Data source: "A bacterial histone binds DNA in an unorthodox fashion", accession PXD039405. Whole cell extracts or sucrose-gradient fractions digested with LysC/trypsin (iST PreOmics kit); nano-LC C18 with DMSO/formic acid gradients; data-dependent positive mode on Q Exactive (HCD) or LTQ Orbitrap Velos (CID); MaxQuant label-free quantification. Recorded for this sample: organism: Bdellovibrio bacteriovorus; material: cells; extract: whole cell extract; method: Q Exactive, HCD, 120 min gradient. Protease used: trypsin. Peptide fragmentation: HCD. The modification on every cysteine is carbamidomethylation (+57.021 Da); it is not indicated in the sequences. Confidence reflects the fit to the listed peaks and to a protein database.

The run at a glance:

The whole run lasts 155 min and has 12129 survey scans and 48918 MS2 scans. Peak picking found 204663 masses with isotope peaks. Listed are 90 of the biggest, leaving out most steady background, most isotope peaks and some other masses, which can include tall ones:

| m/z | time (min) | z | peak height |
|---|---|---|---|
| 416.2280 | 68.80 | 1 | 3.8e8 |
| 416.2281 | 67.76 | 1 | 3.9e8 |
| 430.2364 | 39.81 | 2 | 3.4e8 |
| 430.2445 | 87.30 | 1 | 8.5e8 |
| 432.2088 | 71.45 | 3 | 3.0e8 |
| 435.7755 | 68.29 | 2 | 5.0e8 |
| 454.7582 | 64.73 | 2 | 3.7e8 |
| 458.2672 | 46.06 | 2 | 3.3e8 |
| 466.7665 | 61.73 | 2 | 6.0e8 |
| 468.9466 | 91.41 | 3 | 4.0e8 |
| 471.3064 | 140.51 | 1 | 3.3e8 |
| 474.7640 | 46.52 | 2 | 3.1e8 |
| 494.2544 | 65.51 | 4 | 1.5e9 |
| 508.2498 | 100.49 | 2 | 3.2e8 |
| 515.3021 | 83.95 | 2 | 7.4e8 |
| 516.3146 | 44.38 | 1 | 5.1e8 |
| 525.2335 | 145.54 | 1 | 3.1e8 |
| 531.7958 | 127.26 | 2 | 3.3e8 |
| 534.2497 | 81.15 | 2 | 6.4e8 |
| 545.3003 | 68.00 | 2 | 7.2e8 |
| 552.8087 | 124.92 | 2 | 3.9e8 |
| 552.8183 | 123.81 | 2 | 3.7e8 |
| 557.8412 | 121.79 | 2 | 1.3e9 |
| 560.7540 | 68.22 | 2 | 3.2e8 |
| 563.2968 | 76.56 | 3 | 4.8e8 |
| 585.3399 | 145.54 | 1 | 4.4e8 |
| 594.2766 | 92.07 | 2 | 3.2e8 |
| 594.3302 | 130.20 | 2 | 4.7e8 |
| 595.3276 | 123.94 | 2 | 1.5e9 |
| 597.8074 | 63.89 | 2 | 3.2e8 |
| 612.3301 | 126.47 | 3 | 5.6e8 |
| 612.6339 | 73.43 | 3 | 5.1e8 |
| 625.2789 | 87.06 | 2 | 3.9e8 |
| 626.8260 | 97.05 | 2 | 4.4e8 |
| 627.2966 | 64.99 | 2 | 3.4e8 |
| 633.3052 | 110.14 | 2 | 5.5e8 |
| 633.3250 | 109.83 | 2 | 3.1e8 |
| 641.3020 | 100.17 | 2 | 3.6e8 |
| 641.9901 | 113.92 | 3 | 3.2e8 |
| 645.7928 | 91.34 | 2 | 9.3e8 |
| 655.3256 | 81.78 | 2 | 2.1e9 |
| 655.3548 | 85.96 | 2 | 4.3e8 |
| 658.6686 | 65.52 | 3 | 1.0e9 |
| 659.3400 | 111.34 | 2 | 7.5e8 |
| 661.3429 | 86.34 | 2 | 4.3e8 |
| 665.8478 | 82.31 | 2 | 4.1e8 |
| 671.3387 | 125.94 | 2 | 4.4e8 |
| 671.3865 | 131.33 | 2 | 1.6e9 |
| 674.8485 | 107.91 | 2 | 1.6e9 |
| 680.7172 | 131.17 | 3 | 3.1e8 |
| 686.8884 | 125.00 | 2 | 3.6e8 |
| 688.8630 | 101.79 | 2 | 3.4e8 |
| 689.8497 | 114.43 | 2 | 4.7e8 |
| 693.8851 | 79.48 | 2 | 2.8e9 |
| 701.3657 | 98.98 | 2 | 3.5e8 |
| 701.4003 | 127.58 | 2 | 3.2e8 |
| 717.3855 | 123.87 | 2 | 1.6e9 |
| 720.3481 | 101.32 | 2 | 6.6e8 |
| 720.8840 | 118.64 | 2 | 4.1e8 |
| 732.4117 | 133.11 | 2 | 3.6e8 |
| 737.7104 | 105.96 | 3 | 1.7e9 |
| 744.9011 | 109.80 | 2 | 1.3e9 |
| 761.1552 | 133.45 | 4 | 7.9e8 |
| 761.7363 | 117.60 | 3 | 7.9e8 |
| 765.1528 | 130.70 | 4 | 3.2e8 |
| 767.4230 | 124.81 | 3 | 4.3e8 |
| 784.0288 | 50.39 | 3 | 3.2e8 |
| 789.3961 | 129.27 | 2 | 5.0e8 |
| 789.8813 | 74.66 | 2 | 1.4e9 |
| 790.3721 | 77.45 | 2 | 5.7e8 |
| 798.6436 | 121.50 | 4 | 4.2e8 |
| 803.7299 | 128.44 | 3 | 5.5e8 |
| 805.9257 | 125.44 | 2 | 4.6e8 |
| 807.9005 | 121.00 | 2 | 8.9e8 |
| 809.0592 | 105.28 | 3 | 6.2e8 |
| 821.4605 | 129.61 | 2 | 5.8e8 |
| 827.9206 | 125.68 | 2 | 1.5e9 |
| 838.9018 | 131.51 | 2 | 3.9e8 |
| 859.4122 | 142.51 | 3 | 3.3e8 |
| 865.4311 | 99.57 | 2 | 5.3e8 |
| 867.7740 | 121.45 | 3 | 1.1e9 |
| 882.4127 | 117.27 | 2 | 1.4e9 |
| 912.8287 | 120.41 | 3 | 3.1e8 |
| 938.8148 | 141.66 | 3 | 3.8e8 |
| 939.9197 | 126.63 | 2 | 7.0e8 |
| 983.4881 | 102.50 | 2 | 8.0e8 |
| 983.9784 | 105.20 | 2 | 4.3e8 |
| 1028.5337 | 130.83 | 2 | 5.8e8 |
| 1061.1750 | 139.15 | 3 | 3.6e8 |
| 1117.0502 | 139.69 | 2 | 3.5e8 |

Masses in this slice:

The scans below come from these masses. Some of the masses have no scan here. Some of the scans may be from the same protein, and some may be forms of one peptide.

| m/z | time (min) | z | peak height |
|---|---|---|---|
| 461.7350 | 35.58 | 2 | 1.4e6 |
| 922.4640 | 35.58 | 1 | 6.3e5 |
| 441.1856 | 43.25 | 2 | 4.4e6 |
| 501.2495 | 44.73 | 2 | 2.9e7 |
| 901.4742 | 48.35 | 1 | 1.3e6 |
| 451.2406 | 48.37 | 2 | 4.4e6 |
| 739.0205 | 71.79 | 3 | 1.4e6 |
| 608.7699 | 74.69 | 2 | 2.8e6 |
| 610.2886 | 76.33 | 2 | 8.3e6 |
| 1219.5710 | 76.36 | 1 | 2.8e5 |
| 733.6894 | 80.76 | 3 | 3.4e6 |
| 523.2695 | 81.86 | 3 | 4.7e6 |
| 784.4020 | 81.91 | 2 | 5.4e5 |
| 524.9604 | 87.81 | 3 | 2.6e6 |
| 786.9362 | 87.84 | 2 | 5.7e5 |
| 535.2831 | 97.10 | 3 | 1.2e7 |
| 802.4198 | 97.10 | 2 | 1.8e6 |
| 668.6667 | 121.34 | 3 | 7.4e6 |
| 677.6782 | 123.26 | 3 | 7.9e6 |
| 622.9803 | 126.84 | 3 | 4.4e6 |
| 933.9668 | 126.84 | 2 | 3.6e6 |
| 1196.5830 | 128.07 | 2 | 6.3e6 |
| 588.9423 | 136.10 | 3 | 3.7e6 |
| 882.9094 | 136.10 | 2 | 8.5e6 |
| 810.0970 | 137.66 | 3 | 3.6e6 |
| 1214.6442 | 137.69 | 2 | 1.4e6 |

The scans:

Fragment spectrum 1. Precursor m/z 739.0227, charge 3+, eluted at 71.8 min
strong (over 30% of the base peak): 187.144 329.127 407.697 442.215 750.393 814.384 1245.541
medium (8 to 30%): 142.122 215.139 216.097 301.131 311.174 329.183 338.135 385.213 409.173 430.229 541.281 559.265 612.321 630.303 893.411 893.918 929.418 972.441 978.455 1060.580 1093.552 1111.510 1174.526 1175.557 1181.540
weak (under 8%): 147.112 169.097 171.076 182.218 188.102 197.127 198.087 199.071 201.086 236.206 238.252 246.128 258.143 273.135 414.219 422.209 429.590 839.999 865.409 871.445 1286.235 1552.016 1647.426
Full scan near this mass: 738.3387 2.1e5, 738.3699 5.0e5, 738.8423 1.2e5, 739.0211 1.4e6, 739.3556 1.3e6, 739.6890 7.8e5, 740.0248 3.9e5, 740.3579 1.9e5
Interpreted peaks:
- 147.112: y1
- 169.097: PA internal
- 187.144: a2
- 188.102: TN-CO internal
- 197.127: b2-H2O
- 198.087: TN-H2O internal
- 215.139: b2
- 216.097: TN internal
- 258.143: y2-NH3
- 311.174: b3-H2O
- 329.127: PAC internal
- 329.183: b3
- 407.697: y7^2
- 422.209: y3
- 430.229: b4
- 442.215: PACL internal
- 541.281: PACLV internal
- 559.265: y4
- 612.321: PACLVA internal
- 630.303: y5
- 750.393: y7-CH4SO
- 814.384: y7
- 871.445: b8
- 893.411: y17^2
- 929.418: y8
- 1174.526: y11
- 1245.541: y12
Likeliest peptide: LTNTPACLVASSADPSAHM[+15.9949]QK
Match probability: 99%
Competing matches: none close
Protein: Chaperone protein HtpG (htpG, P61184)

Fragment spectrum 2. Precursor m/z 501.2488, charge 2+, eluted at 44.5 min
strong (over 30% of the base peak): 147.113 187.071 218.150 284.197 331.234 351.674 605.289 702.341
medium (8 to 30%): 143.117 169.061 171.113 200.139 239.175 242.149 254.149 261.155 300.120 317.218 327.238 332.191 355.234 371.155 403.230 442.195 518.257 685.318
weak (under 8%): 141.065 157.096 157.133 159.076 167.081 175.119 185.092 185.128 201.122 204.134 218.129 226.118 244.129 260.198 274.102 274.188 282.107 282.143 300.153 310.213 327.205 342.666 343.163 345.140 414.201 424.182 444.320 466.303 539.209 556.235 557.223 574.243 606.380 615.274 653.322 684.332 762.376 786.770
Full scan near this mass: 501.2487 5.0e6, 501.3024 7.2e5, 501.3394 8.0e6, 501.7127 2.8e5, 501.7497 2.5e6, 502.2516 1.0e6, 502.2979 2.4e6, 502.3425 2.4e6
Interpreted peaks:
- 143.117: GL-CO internal
- 147.113: y1
- 157.096: PS-CO internal
- 159.076: a2
- 167.081: PS-H2O internal
- 169.061: b2-H2O
- 171.113: GL internal
- 185.092: PS internal
- 187.071: b2
- 244.129: y2-NH3
- 261.155: y2
- 274.102: SDA internal
- 282.107: PSD-H2O internal
- 282.143: b3-H2O
- 300.120: PSD internal
- 300.153: b3
- 332.191: y3
- 342.666: y7-H2O^2
- 343.163: y7-NH3^2
- 345.140: SDAA internal
- 351.674: y7^2
- 371.155: PSDA internal
- 403.230: y4
- 442.195: PSDAA internal
- 518.257: y5
- 556.235: PSDAAN internal
- 605.289: y6
- 684.332: y7-H2O
- 685.318: y7-NH3
- 702.341: y7
Likeliest peptide: EGLPSDAANK
Match probability: 99%
Competing matches: none close
Protein: Chaperone protein HtpG (htpG, P61184)

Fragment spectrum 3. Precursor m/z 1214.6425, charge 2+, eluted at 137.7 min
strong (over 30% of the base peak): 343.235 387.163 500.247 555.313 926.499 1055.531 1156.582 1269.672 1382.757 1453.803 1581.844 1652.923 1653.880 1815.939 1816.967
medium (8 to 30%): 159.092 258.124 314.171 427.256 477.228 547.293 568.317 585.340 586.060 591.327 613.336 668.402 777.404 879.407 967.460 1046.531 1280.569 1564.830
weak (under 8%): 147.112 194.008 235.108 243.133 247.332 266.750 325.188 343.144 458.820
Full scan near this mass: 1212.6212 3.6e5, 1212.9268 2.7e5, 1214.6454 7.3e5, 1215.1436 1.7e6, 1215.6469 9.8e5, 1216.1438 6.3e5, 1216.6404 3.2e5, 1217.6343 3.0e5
Interpreted peaks:
- 147.112: y1
- 159.092: immonium W
- 235.108: YA internal
- 243.133: EI internal
- 258.124: b2
- 314.171: AEI internal
- 325.188: NLP internal
- 343.235: y3
- 387.163: b3
- 427.256: AEIL internal
- 500.247: b4
- 555.313: y5
- 585.340: a5
- 613.336: b5
- 668.402: y6
- 926.499: y9
- 1046.531: b9
- 1055.531: y10
- 1156.582: y11
- 1269.672: y12
- 1382.757: y13
- 1453.803: y14
- 1564.830: y15-NH3
- 1581.844: y15
- 1815.939: y17
Likeliest peptide: WAEILYAQALLTEGSNLPDPVK
Match probability: 99%
Competing matches: none close
Protein: Chaperone protein HtpG (htpG, P61184)

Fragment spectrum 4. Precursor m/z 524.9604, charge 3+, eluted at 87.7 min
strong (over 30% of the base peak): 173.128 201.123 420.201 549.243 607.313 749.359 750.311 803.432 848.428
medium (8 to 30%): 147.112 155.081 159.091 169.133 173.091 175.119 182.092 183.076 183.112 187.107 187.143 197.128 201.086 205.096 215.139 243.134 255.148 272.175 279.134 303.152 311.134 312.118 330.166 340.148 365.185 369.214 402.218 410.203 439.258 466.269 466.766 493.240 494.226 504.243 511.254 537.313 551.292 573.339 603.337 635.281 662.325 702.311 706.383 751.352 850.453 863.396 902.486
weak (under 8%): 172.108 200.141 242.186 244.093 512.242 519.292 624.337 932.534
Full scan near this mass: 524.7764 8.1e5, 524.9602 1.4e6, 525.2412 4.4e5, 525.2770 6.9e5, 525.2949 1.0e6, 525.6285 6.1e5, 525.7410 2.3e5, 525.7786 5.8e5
Interpreted peaks:
- 147.112: y1
- 172.108: a2
- 182.092: b2-H2O
- 183.076: b2-NH3
- 311.134: b3-H2O
- 312.118: b3-NH3
- 330.166: EVT internal
- 365.185: y3
- 402.218: y7^2
- 410.203: b4-H2O
- 439.258: PVLE internal
- 466.269: y8^2
- 466.766: y8^2 iso1
- 494.226: y4
- 511.254: b5-H2O
- 512.242: b5-NH3
- 519.292: parent-NH3^3
- 573.339: y10^2
- 607.313: y5
- 624.337: b6-H2O
- 706.383: y6
- 803.432: y7
- 850.453: b8-NH3
Likeliest peptide: QAEVTLKPVLESMK
Match probability: 99%
Competing matches: none close
Protein: Chaperone protein HtpG (htpG, P61184)
Probably mixed in: WLDMAEER, charge 2, m/z 525.24; its peaks: y1 175.119, y4 504.243, y5 635.281, y6 750.311, y7 863.396

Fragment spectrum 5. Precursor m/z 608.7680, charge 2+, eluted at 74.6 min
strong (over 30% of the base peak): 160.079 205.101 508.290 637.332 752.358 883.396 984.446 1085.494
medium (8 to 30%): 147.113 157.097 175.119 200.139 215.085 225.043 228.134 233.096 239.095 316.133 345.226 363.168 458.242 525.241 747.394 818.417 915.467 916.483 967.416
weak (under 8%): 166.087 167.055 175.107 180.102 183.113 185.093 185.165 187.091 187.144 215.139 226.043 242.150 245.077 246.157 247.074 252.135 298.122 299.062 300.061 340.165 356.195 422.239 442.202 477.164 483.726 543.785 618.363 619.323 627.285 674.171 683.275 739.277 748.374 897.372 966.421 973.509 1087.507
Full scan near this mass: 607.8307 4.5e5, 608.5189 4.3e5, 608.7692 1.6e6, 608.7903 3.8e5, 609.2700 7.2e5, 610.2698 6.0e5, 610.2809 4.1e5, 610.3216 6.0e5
Interpreted peaks:
- 175.119: y1
- 205.101: a2
- 215.085: b2-H2O
- 233.096: b2
- 245.077: DE internal
- 246.157: y2
- 247.074: MD internal
- 316.133: b3-H2O
- 345.226: y3
- 442.202: y7^2
- 477.164: TMDE internal
- 483.726: y8-H2O^2
- 508.290: y4
- 619.323: y5-H2O
- 637.332: y5
- 752.358: y6
- 883.396: y7
- 967.416: y8-NH3
- 984.446: y8
- 1085.494: y9
Likeliest peptide: MTTMDEYVAR
Match probability: 99%
Competing matches: none close
Protein: Chaperone protein HtpG (htpG, P61184)

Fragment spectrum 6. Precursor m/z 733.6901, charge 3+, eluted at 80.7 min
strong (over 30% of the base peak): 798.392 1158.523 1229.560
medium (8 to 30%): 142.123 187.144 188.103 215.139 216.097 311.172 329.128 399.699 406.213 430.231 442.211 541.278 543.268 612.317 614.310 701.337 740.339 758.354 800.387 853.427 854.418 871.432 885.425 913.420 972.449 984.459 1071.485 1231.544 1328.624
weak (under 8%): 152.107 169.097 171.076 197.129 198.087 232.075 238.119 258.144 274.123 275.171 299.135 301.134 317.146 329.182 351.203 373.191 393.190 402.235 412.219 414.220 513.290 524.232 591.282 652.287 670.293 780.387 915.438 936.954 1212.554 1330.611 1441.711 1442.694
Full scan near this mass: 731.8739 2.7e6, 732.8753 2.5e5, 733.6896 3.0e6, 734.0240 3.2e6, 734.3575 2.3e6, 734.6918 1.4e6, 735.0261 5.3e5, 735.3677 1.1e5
Against scan 1, the neutral mass is about 16.00 Da lighter. The peaks in common include that scan's b2, b3, b4 and b8. Moved by the same mass, divided by the ion's charge: scan 1's y3 to 406.213, y4 to 543.268, y5 to 614.310, y7 to 798.392, y7^2 to 399.699.
Interpreted peaks:
- 169.097: PA internal
- 187.144: a2
- 188.103: TN-CO internal
- 197.129: b2-H2O
- 198.087: TN-H2O internal
- 215.139: b2
- 216.097: TN internal
- 232.075: AC internal
- 258.144: y2-NH3
- 274.123: CL internal
- 275.171: y2
- 299.135: TNT-H2O internal
- 311.172: b3-H2O
- 317.146: TNT internal
- 329.128: PAC internal
- 329.182: b3
- 373.191: CLV internal
- 393.190: PSAH internal
- 399.699: y7^2
- 402.235: a4
- 406.213: y3
- 412.219: b4-H2O
- 430.231: b4
- 442.211: PACL internal
- 524.232: PSAHM internal
- 541.278: PACLV internal
- 543.268: y4
- 612.317: PACLVA internal
- 614.310: y5
- 652.287: PSAHMQ internal
- 701.337: y6
- 740.339: b7-H2O
- 758.354: b7
- 780.387: y7-H2O
- 798.392: y7
- 853.427: b8-H2O
- 854.418: b8-NH3
- 871.432: b8
- 885.425: y17^2
- 913.420: y8
- 984.459: y9
- 1071.485: y10
- 1158.523: y11
- 1229.560: y12
- 1328.624: y13
- 1441.711: y14
Likeliest peptide: LTNTPACLVASSADPSAHMQK
Match probability: 99%
Competing matches: none close
Protein: Chaperone protein HtpG (htpG, P61184)

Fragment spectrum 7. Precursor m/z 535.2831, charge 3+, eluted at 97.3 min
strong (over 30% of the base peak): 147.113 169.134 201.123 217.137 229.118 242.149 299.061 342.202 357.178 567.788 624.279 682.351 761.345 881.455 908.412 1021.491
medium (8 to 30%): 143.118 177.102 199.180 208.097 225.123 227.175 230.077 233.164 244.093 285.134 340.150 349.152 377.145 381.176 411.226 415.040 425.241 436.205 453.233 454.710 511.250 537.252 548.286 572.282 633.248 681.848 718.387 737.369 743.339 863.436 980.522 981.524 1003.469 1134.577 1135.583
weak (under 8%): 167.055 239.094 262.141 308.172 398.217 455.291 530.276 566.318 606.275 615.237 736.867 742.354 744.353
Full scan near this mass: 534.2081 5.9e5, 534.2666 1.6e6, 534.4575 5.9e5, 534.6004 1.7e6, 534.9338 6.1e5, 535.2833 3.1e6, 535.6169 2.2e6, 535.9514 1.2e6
Interpreted peaks:
- 147.113: y1
- 199.180: LL-CO internal
- 201.123: DL-CO internal
- 225.123: b2-NH3
- 227.175: LL internal
- 229.118: DL internal
- 242.149: b2
- 244.093: QD internal
- 262.141: y2
- 285.134: FH internal
- 340.150: b3-NH3
- 342.202: DLL internal
- 357.178: b3
- 381.176: y7^2
- 398.217: LFH internal
- 436.205: y4
- 453.233: b4-NH3
- 454.710: y8^2
- 511.250: y9^2
- 537.252: y5
- 566.318: b5-NH3
- 567.788: y10^2
- 606.275: y6-H2O
- 624.279: y6
- 681.848: y12^2
- 682.351: y12^2 iso1
- 736.867: y13-H2O^2
- 737.369: y13-NH3^2
- 743.339: y7-H2O
- 761.345: y7
- 908.412: y8
- 1021.491: y9
- 1134.577: y10
Likeliest peptide: LQDLLLFHSTSSDK
Match probability: 99%
Competing matches: none close
Protein: Chaperone protein HtpG (htpG, P61184)
Probably mixed in: LMDGGFVYGIHTYK, charge 3, m/z 534.27; its peaks: y3 411.226, y4 548.286, y6 718.387, y7 881.455, y8 980.522

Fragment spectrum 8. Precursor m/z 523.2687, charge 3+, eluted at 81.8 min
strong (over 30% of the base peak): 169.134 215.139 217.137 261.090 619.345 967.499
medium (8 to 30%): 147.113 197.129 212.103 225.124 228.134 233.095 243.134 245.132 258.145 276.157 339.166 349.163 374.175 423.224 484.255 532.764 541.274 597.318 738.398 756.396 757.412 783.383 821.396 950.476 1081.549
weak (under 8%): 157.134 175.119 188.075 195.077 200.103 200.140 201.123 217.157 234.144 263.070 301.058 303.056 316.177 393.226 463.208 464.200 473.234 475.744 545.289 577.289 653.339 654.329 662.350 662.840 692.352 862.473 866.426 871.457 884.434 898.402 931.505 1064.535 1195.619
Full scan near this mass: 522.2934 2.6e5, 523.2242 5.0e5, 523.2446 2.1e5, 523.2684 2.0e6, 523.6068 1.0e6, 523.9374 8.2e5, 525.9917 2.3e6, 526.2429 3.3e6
Interpreted peaks:
- 147.113: y1
- 169.134: PV-CO internal
- 197.129: PV internal
- 200.140: IN-CO internal
- 212.103: NP internal
- 215.139: EI-CO internal
- 217.137: a2
- 225.124: EI-H2O internal
- 228.134: IN internal
- 233.095: ME-CO internal
- 243.134: EI internal
- 245.132: b2
- 258.145: y2-H2O
- 261.090: ME internal
- 276.157: y2
- 349.163: PNH internal
- 374.175: b3
- 423.224: y3
- 463.208: NPNH internal
- 475.744: y8-NH3^2
- 484.255: y8^2
- 532.764: y9-NH3^2
- 541.274: y9^2
- 619.345: y5
- 653.339: y11-H2O^2
- 692.352: PNHPVF internal
- 738.398: y6-H2O
- 756.396: y6
- 950.476: y8-NH3
- 967.499: y8
- 1081.549: y9
Likeliest peptide: IMEINPNHPVFEK
Match probability: 99%
Competing matches: none close
Protein: Chaperone protein HtpG (htpG, P61184)
Probably mixed in: M[+15.9949]DGEGFFAR, charge 2, m/z 523.22; its peaks: y1 175.119, b2 263.070, y3 393.226, y5 597.318, y7 783.383, y8 898.402

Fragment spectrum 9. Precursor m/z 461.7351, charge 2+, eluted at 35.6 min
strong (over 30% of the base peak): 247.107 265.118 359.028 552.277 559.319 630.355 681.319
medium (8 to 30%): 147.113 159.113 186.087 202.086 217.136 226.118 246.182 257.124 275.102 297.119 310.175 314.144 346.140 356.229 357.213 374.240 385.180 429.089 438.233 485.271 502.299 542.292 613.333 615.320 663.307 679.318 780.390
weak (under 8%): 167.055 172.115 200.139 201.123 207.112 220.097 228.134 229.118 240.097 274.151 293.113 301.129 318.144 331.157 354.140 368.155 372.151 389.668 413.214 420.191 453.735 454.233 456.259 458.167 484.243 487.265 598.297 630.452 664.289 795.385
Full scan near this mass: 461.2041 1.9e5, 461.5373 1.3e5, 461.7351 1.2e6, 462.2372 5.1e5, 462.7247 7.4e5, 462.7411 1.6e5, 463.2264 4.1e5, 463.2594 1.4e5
Interpreted peaks:
- 147.113: y1
- 186.087: GQ internal
- 200.139: QV-CO internal
- 228.134: QV internal
- 246.182: y2
- 257.124: QQ internal
- 265.118: a2
- 275.102: b2-H2O
- 293.113: b2
- 314.144: GQQ internal
- 346.140: b3-H2O
- 356.229: y3-H2O
- 357.213: y3-NH3
- 374.240: y3
- 385.180: AGQQ internal
- 413.214: GQQV internal
- 485.271: y4-NH3
- 502.299: y4
- 542.292: y5-NH3
- 559.319: y5
- 613.333: y6-NH3
- 630.355: y6
Likeliest peptide: EYAGQQVK
Match probability: 99%
Competing matches: none close
Protein: Chaperone protein HtpG (htpG, P61184)
Probably mixed in: GSVENGAYK, charge 2, m/z 462.72; its peaks: y2 310.175, y4 438.233, y5 552.277, y6 681.319, y7 780.390

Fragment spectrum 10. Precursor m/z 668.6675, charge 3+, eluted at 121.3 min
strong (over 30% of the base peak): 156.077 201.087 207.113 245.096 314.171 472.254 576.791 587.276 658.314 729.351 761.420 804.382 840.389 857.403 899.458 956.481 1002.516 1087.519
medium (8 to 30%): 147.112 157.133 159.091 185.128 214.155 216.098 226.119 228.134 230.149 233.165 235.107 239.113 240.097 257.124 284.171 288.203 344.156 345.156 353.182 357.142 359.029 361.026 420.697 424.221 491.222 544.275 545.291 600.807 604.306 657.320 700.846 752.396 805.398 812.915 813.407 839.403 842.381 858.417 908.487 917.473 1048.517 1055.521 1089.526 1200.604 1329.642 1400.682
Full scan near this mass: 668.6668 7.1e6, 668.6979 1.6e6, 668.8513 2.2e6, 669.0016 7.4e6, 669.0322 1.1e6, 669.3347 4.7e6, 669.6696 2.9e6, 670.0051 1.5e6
Interpreted peaks:
- 156.077: y1
- 157.133: IA-CO internal
- 185.128: IA internal
- 201.087: AE internal
- 207.113: a2
- 216.098: SQ internal
- 228.134: VQ internal
- 230.149: TK internal
- 235.107: b2
- 257.124: QQ internal
- 284.171: y2
- 314.171: IAE internal
- 344.156: SQQ internal
- 345.156: b3-H2O
- 420.697: y8-NH3^2
- 472.254: y4
- 491.222: b4
- 587.276: y5
- 600.807: y11^2
- 604.306: b5
- 658.314: y6
- 700.846: y13^2
- 729.351: y7
- 804.382: b7
- 812.915: y15-NH3^2
- 839.403: y8-H2O
- 840.389: y8-NH3
- 857.403: y8
- 899.458: b8-H2O
- 917.473: b8
- 956.481: y9
- 1048.517: b9
- 1087.519: y10
- 1200.604: y11
- 1329.642: y12
- 1400.682: y13
Likeliest peptide: FSQQIAELMVQAADSTKH
Match probability: 99%
Competing matches: none close
Protein: Chaperone protein HtpG (htpG, P61184)

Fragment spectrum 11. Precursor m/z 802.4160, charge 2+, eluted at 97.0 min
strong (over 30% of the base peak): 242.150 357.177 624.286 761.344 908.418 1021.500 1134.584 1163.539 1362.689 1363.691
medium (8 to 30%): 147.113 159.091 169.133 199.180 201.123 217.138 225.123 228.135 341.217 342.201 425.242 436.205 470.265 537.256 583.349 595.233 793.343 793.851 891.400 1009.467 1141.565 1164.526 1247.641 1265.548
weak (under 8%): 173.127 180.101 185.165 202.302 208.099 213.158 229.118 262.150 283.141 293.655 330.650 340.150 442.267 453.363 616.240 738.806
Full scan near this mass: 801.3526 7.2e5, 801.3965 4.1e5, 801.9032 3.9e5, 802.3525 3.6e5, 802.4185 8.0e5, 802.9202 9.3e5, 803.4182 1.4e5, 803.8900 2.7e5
Same neutral mass as scan 7, in a different charge state and at about the same time. The peaks in common include that scan's y1, y4, y5, y6, y7, y8, y9 and y10.
Interpreted peaks:
- 147.113: y1
- 201.123: DL-CO internal
- 225.123: b2-NH3
- 229.118: DL internal
- 242.150: b2
- 340.150: b3-NH3
- 342.201: DLL internal
- 357.177: b3
- 436.205: y4
- 442.267: a4
- 470.265: b4
- 537.256: y5
- 583.349: b5
- 624.286: y6
- 761.344: y7
- 891.400: y8-NH3
- 908.418: y8
- 1021.500: y9
- 1134.584: y10
- 1247.641: y11
- 1362.689: y12
- 1363.691: y12 iso1
Likeliest peptide: LQDLLLFHSTSSDK
Match probability: 90%
Competing matches: none close
Protein: Chaperone protein HtpG (htpG, P61184)

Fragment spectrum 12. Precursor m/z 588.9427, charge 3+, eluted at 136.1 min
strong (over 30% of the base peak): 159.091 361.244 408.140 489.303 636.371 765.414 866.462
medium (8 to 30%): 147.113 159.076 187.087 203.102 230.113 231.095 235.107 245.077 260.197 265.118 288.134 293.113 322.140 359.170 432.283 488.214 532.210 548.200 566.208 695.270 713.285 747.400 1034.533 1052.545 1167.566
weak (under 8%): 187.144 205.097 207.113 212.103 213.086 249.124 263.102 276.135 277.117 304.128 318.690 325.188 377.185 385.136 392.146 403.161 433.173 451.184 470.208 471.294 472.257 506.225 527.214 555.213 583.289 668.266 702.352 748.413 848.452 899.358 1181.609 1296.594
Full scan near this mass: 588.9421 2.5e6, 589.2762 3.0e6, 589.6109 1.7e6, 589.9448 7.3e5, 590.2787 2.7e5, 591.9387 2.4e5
Interpreted peaks:
- 147.113: y1
- 159.076: b2
- 159.091: immonium W
- 205.097: FG internal
- 207.113: AY-CO internal
- 212.103: GAT-H2O internal
- 230.113: GAT internal
- 235.107: AY internal
- 245.077: ED internal
- 249.124: EF-CO internal
- 260.197: y2
- 263.102: DF internal
- 265.118: YE-CO internal
- 276.135: FGA internal
- 277.117: EF internal
- 288.134: WT internal
- 293.113: YE internal
- 304.128: b3-H2O
- 318.690: y6^2
- 322.140: b3
- 361.244: y3
- 377.185: FGAT internal
- 392.146: EDF internal
- 408.140: YED internal
- 432.283: y4
- 433.173: b4-H2O
- 451.184: b4
- 471.294: y5-H2O
- 489.303: y5
- 548.200: b5-H2O
- 555.213: YEDF internal
- 566.208: b5
- 636.371: y6
- 695.270: b6-H2O
- 713.285: b6
- 747.400: y7-H2O
- 765.414: y7
- 848.452: y8-H2O
- 866.462: y8
- 899.358: b7
- 1034.533: y9-H2O
- 1052.545: y9
- 1181.609: y10-H2O
Likeliest peptide: SAYEDFWTEFGATLK
Match probability: 99%
Competing matches: none close
Protein: Chaperone protein HtpG (htpG, P61184)

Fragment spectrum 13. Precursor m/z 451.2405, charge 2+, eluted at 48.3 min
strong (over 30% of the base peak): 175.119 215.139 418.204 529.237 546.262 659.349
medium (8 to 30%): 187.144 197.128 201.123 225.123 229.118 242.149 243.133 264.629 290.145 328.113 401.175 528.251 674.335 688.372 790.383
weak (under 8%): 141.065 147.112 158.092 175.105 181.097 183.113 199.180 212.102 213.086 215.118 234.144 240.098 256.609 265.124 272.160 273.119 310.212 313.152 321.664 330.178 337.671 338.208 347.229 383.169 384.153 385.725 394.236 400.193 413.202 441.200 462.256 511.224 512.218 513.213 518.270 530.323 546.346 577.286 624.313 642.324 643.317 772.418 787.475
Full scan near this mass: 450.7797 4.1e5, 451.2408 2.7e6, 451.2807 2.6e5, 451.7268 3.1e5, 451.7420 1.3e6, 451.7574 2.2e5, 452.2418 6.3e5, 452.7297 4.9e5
Interpreted peaks:
- 158.092: y1-NH3
- 175.119: y1
- 215.139: a2
- 225.123: b2-H2O
- 242.149: LQ internal
- 243.133: b2
- 264.629: y4-H2O^2
- 265.124: y4-NH3^2
- 273.119: y2-NH3
- 290.145: y2
- 321.664: y5-NH3^2
- 330.178: y5^2
- 338.208: b3-H2O
- 400.193: y3-H2O
- 401.175: y3-NH3
- 418.204: y3
- 528.251: y4-H2O
- 529.237: y4-NH3
- 546.262: y4
- 642.324: y5-NH3
- 659.349: y5
Likeliest peptide: ELLQQDR
Match probability: 99%
Competing matches: none close
Protein: Chaperone protein HtpG (htpG, P61184)
Probably mixed in: VEPDDLSK, charge 2, m/z 451.73; its peaks: y1 147.112, b2 229.118, y2 234.144, y3 347.229, b4 441.200, y4 462.256, y5 577.286, y6 674.335

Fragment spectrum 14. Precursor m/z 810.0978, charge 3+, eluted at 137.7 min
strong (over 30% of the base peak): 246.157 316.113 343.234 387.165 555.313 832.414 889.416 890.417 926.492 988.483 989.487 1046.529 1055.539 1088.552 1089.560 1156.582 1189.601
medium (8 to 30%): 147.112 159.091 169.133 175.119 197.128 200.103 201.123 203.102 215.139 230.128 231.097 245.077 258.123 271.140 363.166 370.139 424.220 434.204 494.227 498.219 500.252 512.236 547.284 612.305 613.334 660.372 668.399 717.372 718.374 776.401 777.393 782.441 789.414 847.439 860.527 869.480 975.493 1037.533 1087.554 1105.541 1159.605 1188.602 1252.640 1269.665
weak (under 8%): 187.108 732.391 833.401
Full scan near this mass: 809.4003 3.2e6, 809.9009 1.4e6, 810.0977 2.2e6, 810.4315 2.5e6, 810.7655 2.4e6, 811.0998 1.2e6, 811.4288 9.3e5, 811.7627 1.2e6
Same neutral mass as scan 3, in a different charge state and at about the same time. Recurring here: that scan's y1, y3, y5, y6, y9, y10, y11 and y12.
Interpreted peaks:
- 147.112: y1
- 159.091: immonium W
- 169.133: PV-CO internal
- 197.128: PV internal
- 200.103: AQ internal
- 203.102: TE-CO internal
- 215.139: LT internal
- 230.128: a2
- 231.097: TE internal
- 258.123: b2
- 271.140: AQA internal
- 343.234: y3
- 363.166: YAQ internal
- 387.165: b3
- 434.204: YAQA internal
- 500.252: b4
- 555.313: y5
- 613.334: b5
- 668.399: y6
- 776.401: b6
- 782.441: y7
- 847.439: b7
- 869.480: y8
- 926.492: y9
- 975.493: b8
- 1037.533: y10-H2O
- 1046.529: b9
- 1055.539: y10
- 1156.582: y11
- 1159.605: b10
- 1252.640: y12-NH3
- 1269.665: y12
Likeliest peptide: WAEILYAQALLTEGSNLPDPVK
Match probability: 99%
Competing matches: none close
Protein: Chaperone protein HtpG (htpG, P61184)
Probably mixed in: EDALTVVGDWLGDAR, charge 2, m/z 808.90; its peaks: y1 175.119, b2 245.077, y2 246.157, b3 316.113, y6 717.372, y8 889.416, y9 988.483, y10 1087.554, y11 1188.602

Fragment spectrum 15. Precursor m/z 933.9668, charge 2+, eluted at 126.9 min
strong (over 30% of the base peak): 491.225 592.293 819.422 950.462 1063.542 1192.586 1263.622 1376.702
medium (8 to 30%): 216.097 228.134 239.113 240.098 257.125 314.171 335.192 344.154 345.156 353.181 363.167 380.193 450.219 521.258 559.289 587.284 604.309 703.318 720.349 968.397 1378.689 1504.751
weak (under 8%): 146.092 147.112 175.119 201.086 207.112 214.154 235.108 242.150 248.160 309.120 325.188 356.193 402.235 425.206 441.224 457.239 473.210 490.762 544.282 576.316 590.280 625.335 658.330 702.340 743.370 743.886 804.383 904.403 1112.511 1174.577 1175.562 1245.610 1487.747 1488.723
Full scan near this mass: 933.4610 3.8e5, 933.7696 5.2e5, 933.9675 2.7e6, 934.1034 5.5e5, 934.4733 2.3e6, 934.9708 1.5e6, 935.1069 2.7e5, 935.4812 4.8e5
Against scan 10, this peptide measures about 137.06 Da lighter. The peaks in common include that scan's b2, b4, b5 and b7. Moved by the same mass: scan 10's y2 to 147.112 (y1 here), y4 to 335.192 (y3 here), y5 to 450.219 (y4 here), y6 to 521.258 (y5 here), y7 to 592.293 (y6 here).
Interpreted peaks:
- 147.112: y1
- 201.086: AE internal
- 207.112: a2
- 214.154: QI-CO internal
- 216.097: SQ internal
- 228.134: VQ internal
- 235.108: b2
- 242.150: QI internal
- 248.160: y2
- 257.125: QQ internal
- 314.171: IAE internal
- 335.192: y3
- 344.154: SQQ internal
- 345.156: b3-H2O
- 363.167: b3
- 450.219: y4
- 457.239: SQQI internal
- 473.210: b4-H2O
- 491.225: b4
- 521.258: y5
- 576.316: a5
- 587.284: b5-NH3
- 592.293: y6
- 604.309: b5
- 702.340: y7-H2O
- 703.318: y7-NH3
- 720.349: y7
- 743.886: y14-H2O^2
- 804.383: b7
- 819.422: y8
- 950.462: y9
- 1063.542: y10
- 1174.577: y11-H2O
- 1175.562: y11-NH3
- 1192.586: y11
- 1245.610: y12-H2O
- 1263.622: y12
- 1376.702: y13
- 1487.747: y14-NH3
- 1504.751: y14
Likeliest peptide: FSQQIAELMVQAADSTK
Match probability: 99%
Competing matches: none close
Protein: Chaperone protein HtpG (htpG, P61184)

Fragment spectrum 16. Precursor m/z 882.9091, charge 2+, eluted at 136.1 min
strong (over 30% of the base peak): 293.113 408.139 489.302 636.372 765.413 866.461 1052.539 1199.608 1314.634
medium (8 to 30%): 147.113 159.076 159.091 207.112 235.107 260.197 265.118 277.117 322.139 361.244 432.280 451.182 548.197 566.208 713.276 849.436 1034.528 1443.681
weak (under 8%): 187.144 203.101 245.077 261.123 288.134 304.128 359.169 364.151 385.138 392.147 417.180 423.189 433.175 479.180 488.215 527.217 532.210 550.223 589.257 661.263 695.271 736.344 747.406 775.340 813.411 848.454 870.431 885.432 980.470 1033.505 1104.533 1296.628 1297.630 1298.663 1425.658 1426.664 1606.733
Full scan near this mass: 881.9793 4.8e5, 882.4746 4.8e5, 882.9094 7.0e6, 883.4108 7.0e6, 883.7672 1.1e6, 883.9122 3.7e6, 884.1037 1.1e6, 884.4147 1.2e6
The same neutral mass as scan 12, at another charge and at about the same time. Recurring here: that scan's y2, y3, y4, y5, y6, y7, y8 and y9.
Interpreted peaks:
- 147.113: y1
- 159.076: b2
- 159.091: immonium W
- 207.112: AY-CO internal
- 235.107: AY internal
- 245.077: ED internal
- 260.197: y2
- 265.118: YE-CO internal
- 277.117: EF internal
- 288.134: WT internal
- 293.113: YE internal
- 304.128: b3-H2O
- 322.139: b3
- 361.244: y3
- 364.151: AYE internal
- 392.147: EDF internal
- 408.139: YED internal
- 417.180: WTE internal
- 423.189: a4
- 432.280: y4
- 433.175: b4-H2O
- 451.182: b4
- 479.180: AYED internal
- 489.302: y5
- 548.197: b5-H2O
- 566.208: b5
- 636.372: y6
- 695.271: b6-H2O
- 713.276: b6
- 747.406: y7-H2O
- 765.413: y7
- 848.454: y8-H2O
- 849.436: y8-NH3
- 866.461: y8
- 1034.528: y9-H2O
- 1052.539: y9
- 1199.608: y10
- 1296.628: y11-H2O
- 1297.630: y11-H2O iso1
- 1314.634: y11
- 1425.658: y12-H2O
- 1426.664: y12-H2O iso1
- 1443.681: y12
- 1606.733: y13
Likeliest peptide: SAYEDFWTEFGATLK
Match probability: 99%
Competing matches: none close
Protein: Chaperone protein HtpG (htpG, P61184)

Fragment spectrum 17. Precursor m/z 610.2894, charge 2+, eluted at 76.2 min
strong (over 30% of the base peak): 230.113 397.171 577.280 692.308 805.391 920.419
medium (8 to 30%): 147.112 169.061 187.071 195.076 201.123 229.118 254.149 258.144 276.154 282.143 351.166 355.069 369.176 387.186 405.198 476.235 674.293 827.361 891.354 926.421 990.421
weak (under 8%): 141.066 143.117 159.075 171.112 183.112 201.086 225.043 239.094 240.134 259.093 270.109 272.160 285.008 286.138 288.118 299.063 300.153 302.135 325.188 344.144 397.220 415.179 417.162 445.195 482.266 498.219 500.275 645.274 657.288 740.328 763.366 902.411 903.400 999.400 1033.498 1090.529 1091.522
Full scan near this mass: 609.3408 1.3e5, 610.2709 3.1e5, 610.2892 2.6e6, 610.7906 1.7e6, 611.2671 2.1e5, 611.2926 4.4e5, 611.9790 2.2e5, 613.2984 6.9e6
Interpreted peaks:
- 143.117: GL-CO internal
- 147.112: y1
- 159.075: a2
- 169.061: b2-H2O
- 171.112: GL internal
- 187.071: b2
- 201.086: AE internal
- 201.123: LD-CO internal
- 229.118: LD internal
- 258.144: y2-H2O
- 259.093: EE internal
- 270.109: DTA-H2O internal
- 272.160: a3
- 276.154: y2
- 282.143: b3-H2O
- 286.138: GLD internal
- 288.118: DTA internal
- 300.153: b3
- 302.135: TAE internal
- 344.144: DLD internal
- 387.186: y3-H2O
- 397.171: b4-H2O
- 405.198: y3
- 415.179: b4
- 417.162: DTAE internal
- 445.195: DLDT internal
- 476.235: y4
- 577.280: y5
- 674.293: y6-H2O
- 692.308: y6
- 805.391: y7
- 902.411: y8-H2O
- 903.400: y8-NH3
- 920.419: y8
- 1033.498: y9
- 1090.529: y10
Likeliest peptide: EGLDLDTAEEK
Match probability: 99%
Competing matches: none close
Protein: Chaperone protein HtpG (htpG, P61184)

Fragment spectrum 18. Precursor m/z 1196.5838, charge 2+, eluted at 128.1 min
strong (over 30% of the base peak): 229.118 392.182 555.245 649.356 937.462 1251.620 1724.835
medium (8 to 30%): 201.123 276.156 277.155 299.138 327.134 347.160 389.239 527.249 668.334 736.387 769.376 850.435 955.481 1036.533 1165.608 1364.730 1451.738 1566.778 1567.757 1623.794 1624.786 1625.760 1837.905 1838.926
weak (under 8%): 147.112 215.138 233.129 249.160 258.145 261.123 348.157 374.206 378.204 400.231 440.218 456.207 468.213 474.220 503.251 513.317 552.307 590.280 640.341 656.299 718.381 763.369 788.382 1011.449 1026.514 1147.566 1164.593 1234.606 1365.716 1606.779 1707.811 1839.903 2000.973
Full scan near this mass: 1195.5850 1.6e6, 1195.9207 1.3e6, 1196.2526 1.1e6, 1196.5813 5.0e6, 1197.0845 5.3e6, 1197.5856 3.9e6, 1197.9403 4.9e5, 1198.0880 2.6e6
Interpreted peaks:
- 147.112: y1
- 201.123: a2
- 215.138: IT internal
- 229.118: b2
- 233.129: PY-CO internal
- 249.160: IY-CO internal
- 258.145: y2-H2O
- 261.123: PY internal
- 276.156: y2
- 277.155: IY internal
- 299.138: YY-CO internal
- 327.134: YY internal
- 348.157: SPY internal
- 374.206: PYL internal
- 378.204: YIT internal
- 389.239: y3
- 392.182: b3
- 440.218: IYY internal
- 503.251: PYLE internal
- 527.249: a4
- 552.307: y4
- 555.245: b4
- 649.356: y5
- 668.334: b5
- 718.381: y6-H2O
- 736.387: y6
- 769.376: b6
- 850.435: y7
- 937.462: y8
- 1036.533: y9
- 1147.566: y10-NH3
- 1164.593: y10
- 1234.606: y11-NH3
- 1251.620: y11
- 1451.738: y13
- 1566.778: y14
- 1623.794: y15
- 1624.786: y15 iso1
- 1707.811: y16-NH3
- 1724.835: y16
- 1837.905: y17
- 2000.973: y18
Likeliest peptide: DIYYITGDSLSQVSNSPYLEK
Match probability: 99%
Competing matches: none close
Protein: Chaperone protein HtpG (htpG, P61184)

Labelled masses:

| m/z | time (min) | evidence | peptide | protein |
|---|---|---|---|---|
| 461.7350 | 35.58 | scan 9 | EYAGQQVK | htpG |
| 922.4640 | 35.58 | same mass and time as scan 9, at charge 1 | EYAGQQVK | htpG |
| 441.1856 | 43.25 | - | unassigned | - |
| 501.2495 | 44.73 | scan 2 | EGLPSDAANK | htpG |
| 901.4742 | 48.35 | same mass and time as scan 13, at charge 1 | ELLQQDR | htpG |
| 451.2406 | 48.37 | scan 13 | ELLQQDR | htpG |
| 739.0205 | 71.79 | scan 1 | LTNTPACLVASSADPSAHM[+15.9949]QK | htpG |
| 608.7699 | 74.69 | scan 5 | MTTMDEYVAR | htpG |
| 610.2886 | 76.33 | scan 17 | EGLDLDTAEEK | htpG |
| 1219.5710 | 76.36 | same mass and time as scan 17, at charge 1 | EGLDLDTAEEK | htpG |
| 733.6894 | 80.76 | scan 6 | LTNTPACLVASSADPSAHMQK | htpG |
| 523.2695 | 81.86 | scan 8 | IMEINPNHPVFEK | htpG |
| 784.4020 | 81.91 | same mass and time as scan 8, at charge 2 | IMEINPNHPVFEK | htpG |
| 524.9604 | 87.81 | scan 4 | QAEVTLKPVLESMK | htpG |
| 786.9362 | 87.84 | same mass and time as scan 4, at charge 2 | QAEVTLKPVLESMK | htpG |
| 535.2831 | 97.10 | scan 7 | LQDLLLFHSTSSDK | htpG |
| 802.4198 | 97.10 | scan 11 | LQDLLLFHSTSSDK | htpG |
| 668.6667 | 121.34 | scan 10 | FSQQIAELMVQAADSTKH | htpG |
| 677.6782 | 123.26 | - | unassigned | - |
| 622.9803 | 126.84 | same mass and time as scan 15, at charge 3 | FSQQIAELMVQAADSTK | htpG |
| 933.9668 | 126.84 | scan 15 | FSQQIAELMVQAADSTK | htpG |
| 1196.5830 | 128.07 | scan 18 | DIYYITGDSLSQVSNSPYLEK | htpG |
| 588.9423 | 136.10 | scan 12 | SAYEDFWTEFGATLK | htpG |
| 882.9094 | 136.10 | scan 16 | SAYEDFWTEFGATLK | htpG |
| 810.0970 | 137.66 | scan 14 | WAEILYAQALLTEGSNLPDPVK | htpG |
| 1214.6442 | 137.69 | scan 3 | WAEILYAQALLTEGSNLPDPVK | htpG |

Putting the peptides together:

- Scans 1, 2, 3, 4, 5, 6, 7, 8, 9, 10, 11, 12, 13, 14, 15, 16, 17 and 18: 14 peptides of Chaperone protein HtpG (htpG, P61184). These scans cover residues 331-337, 363-387, 390-413, 420-440, 477-487, 496-509, 525-545, 553-560, 562-574 and 586-625 of its 625 residues.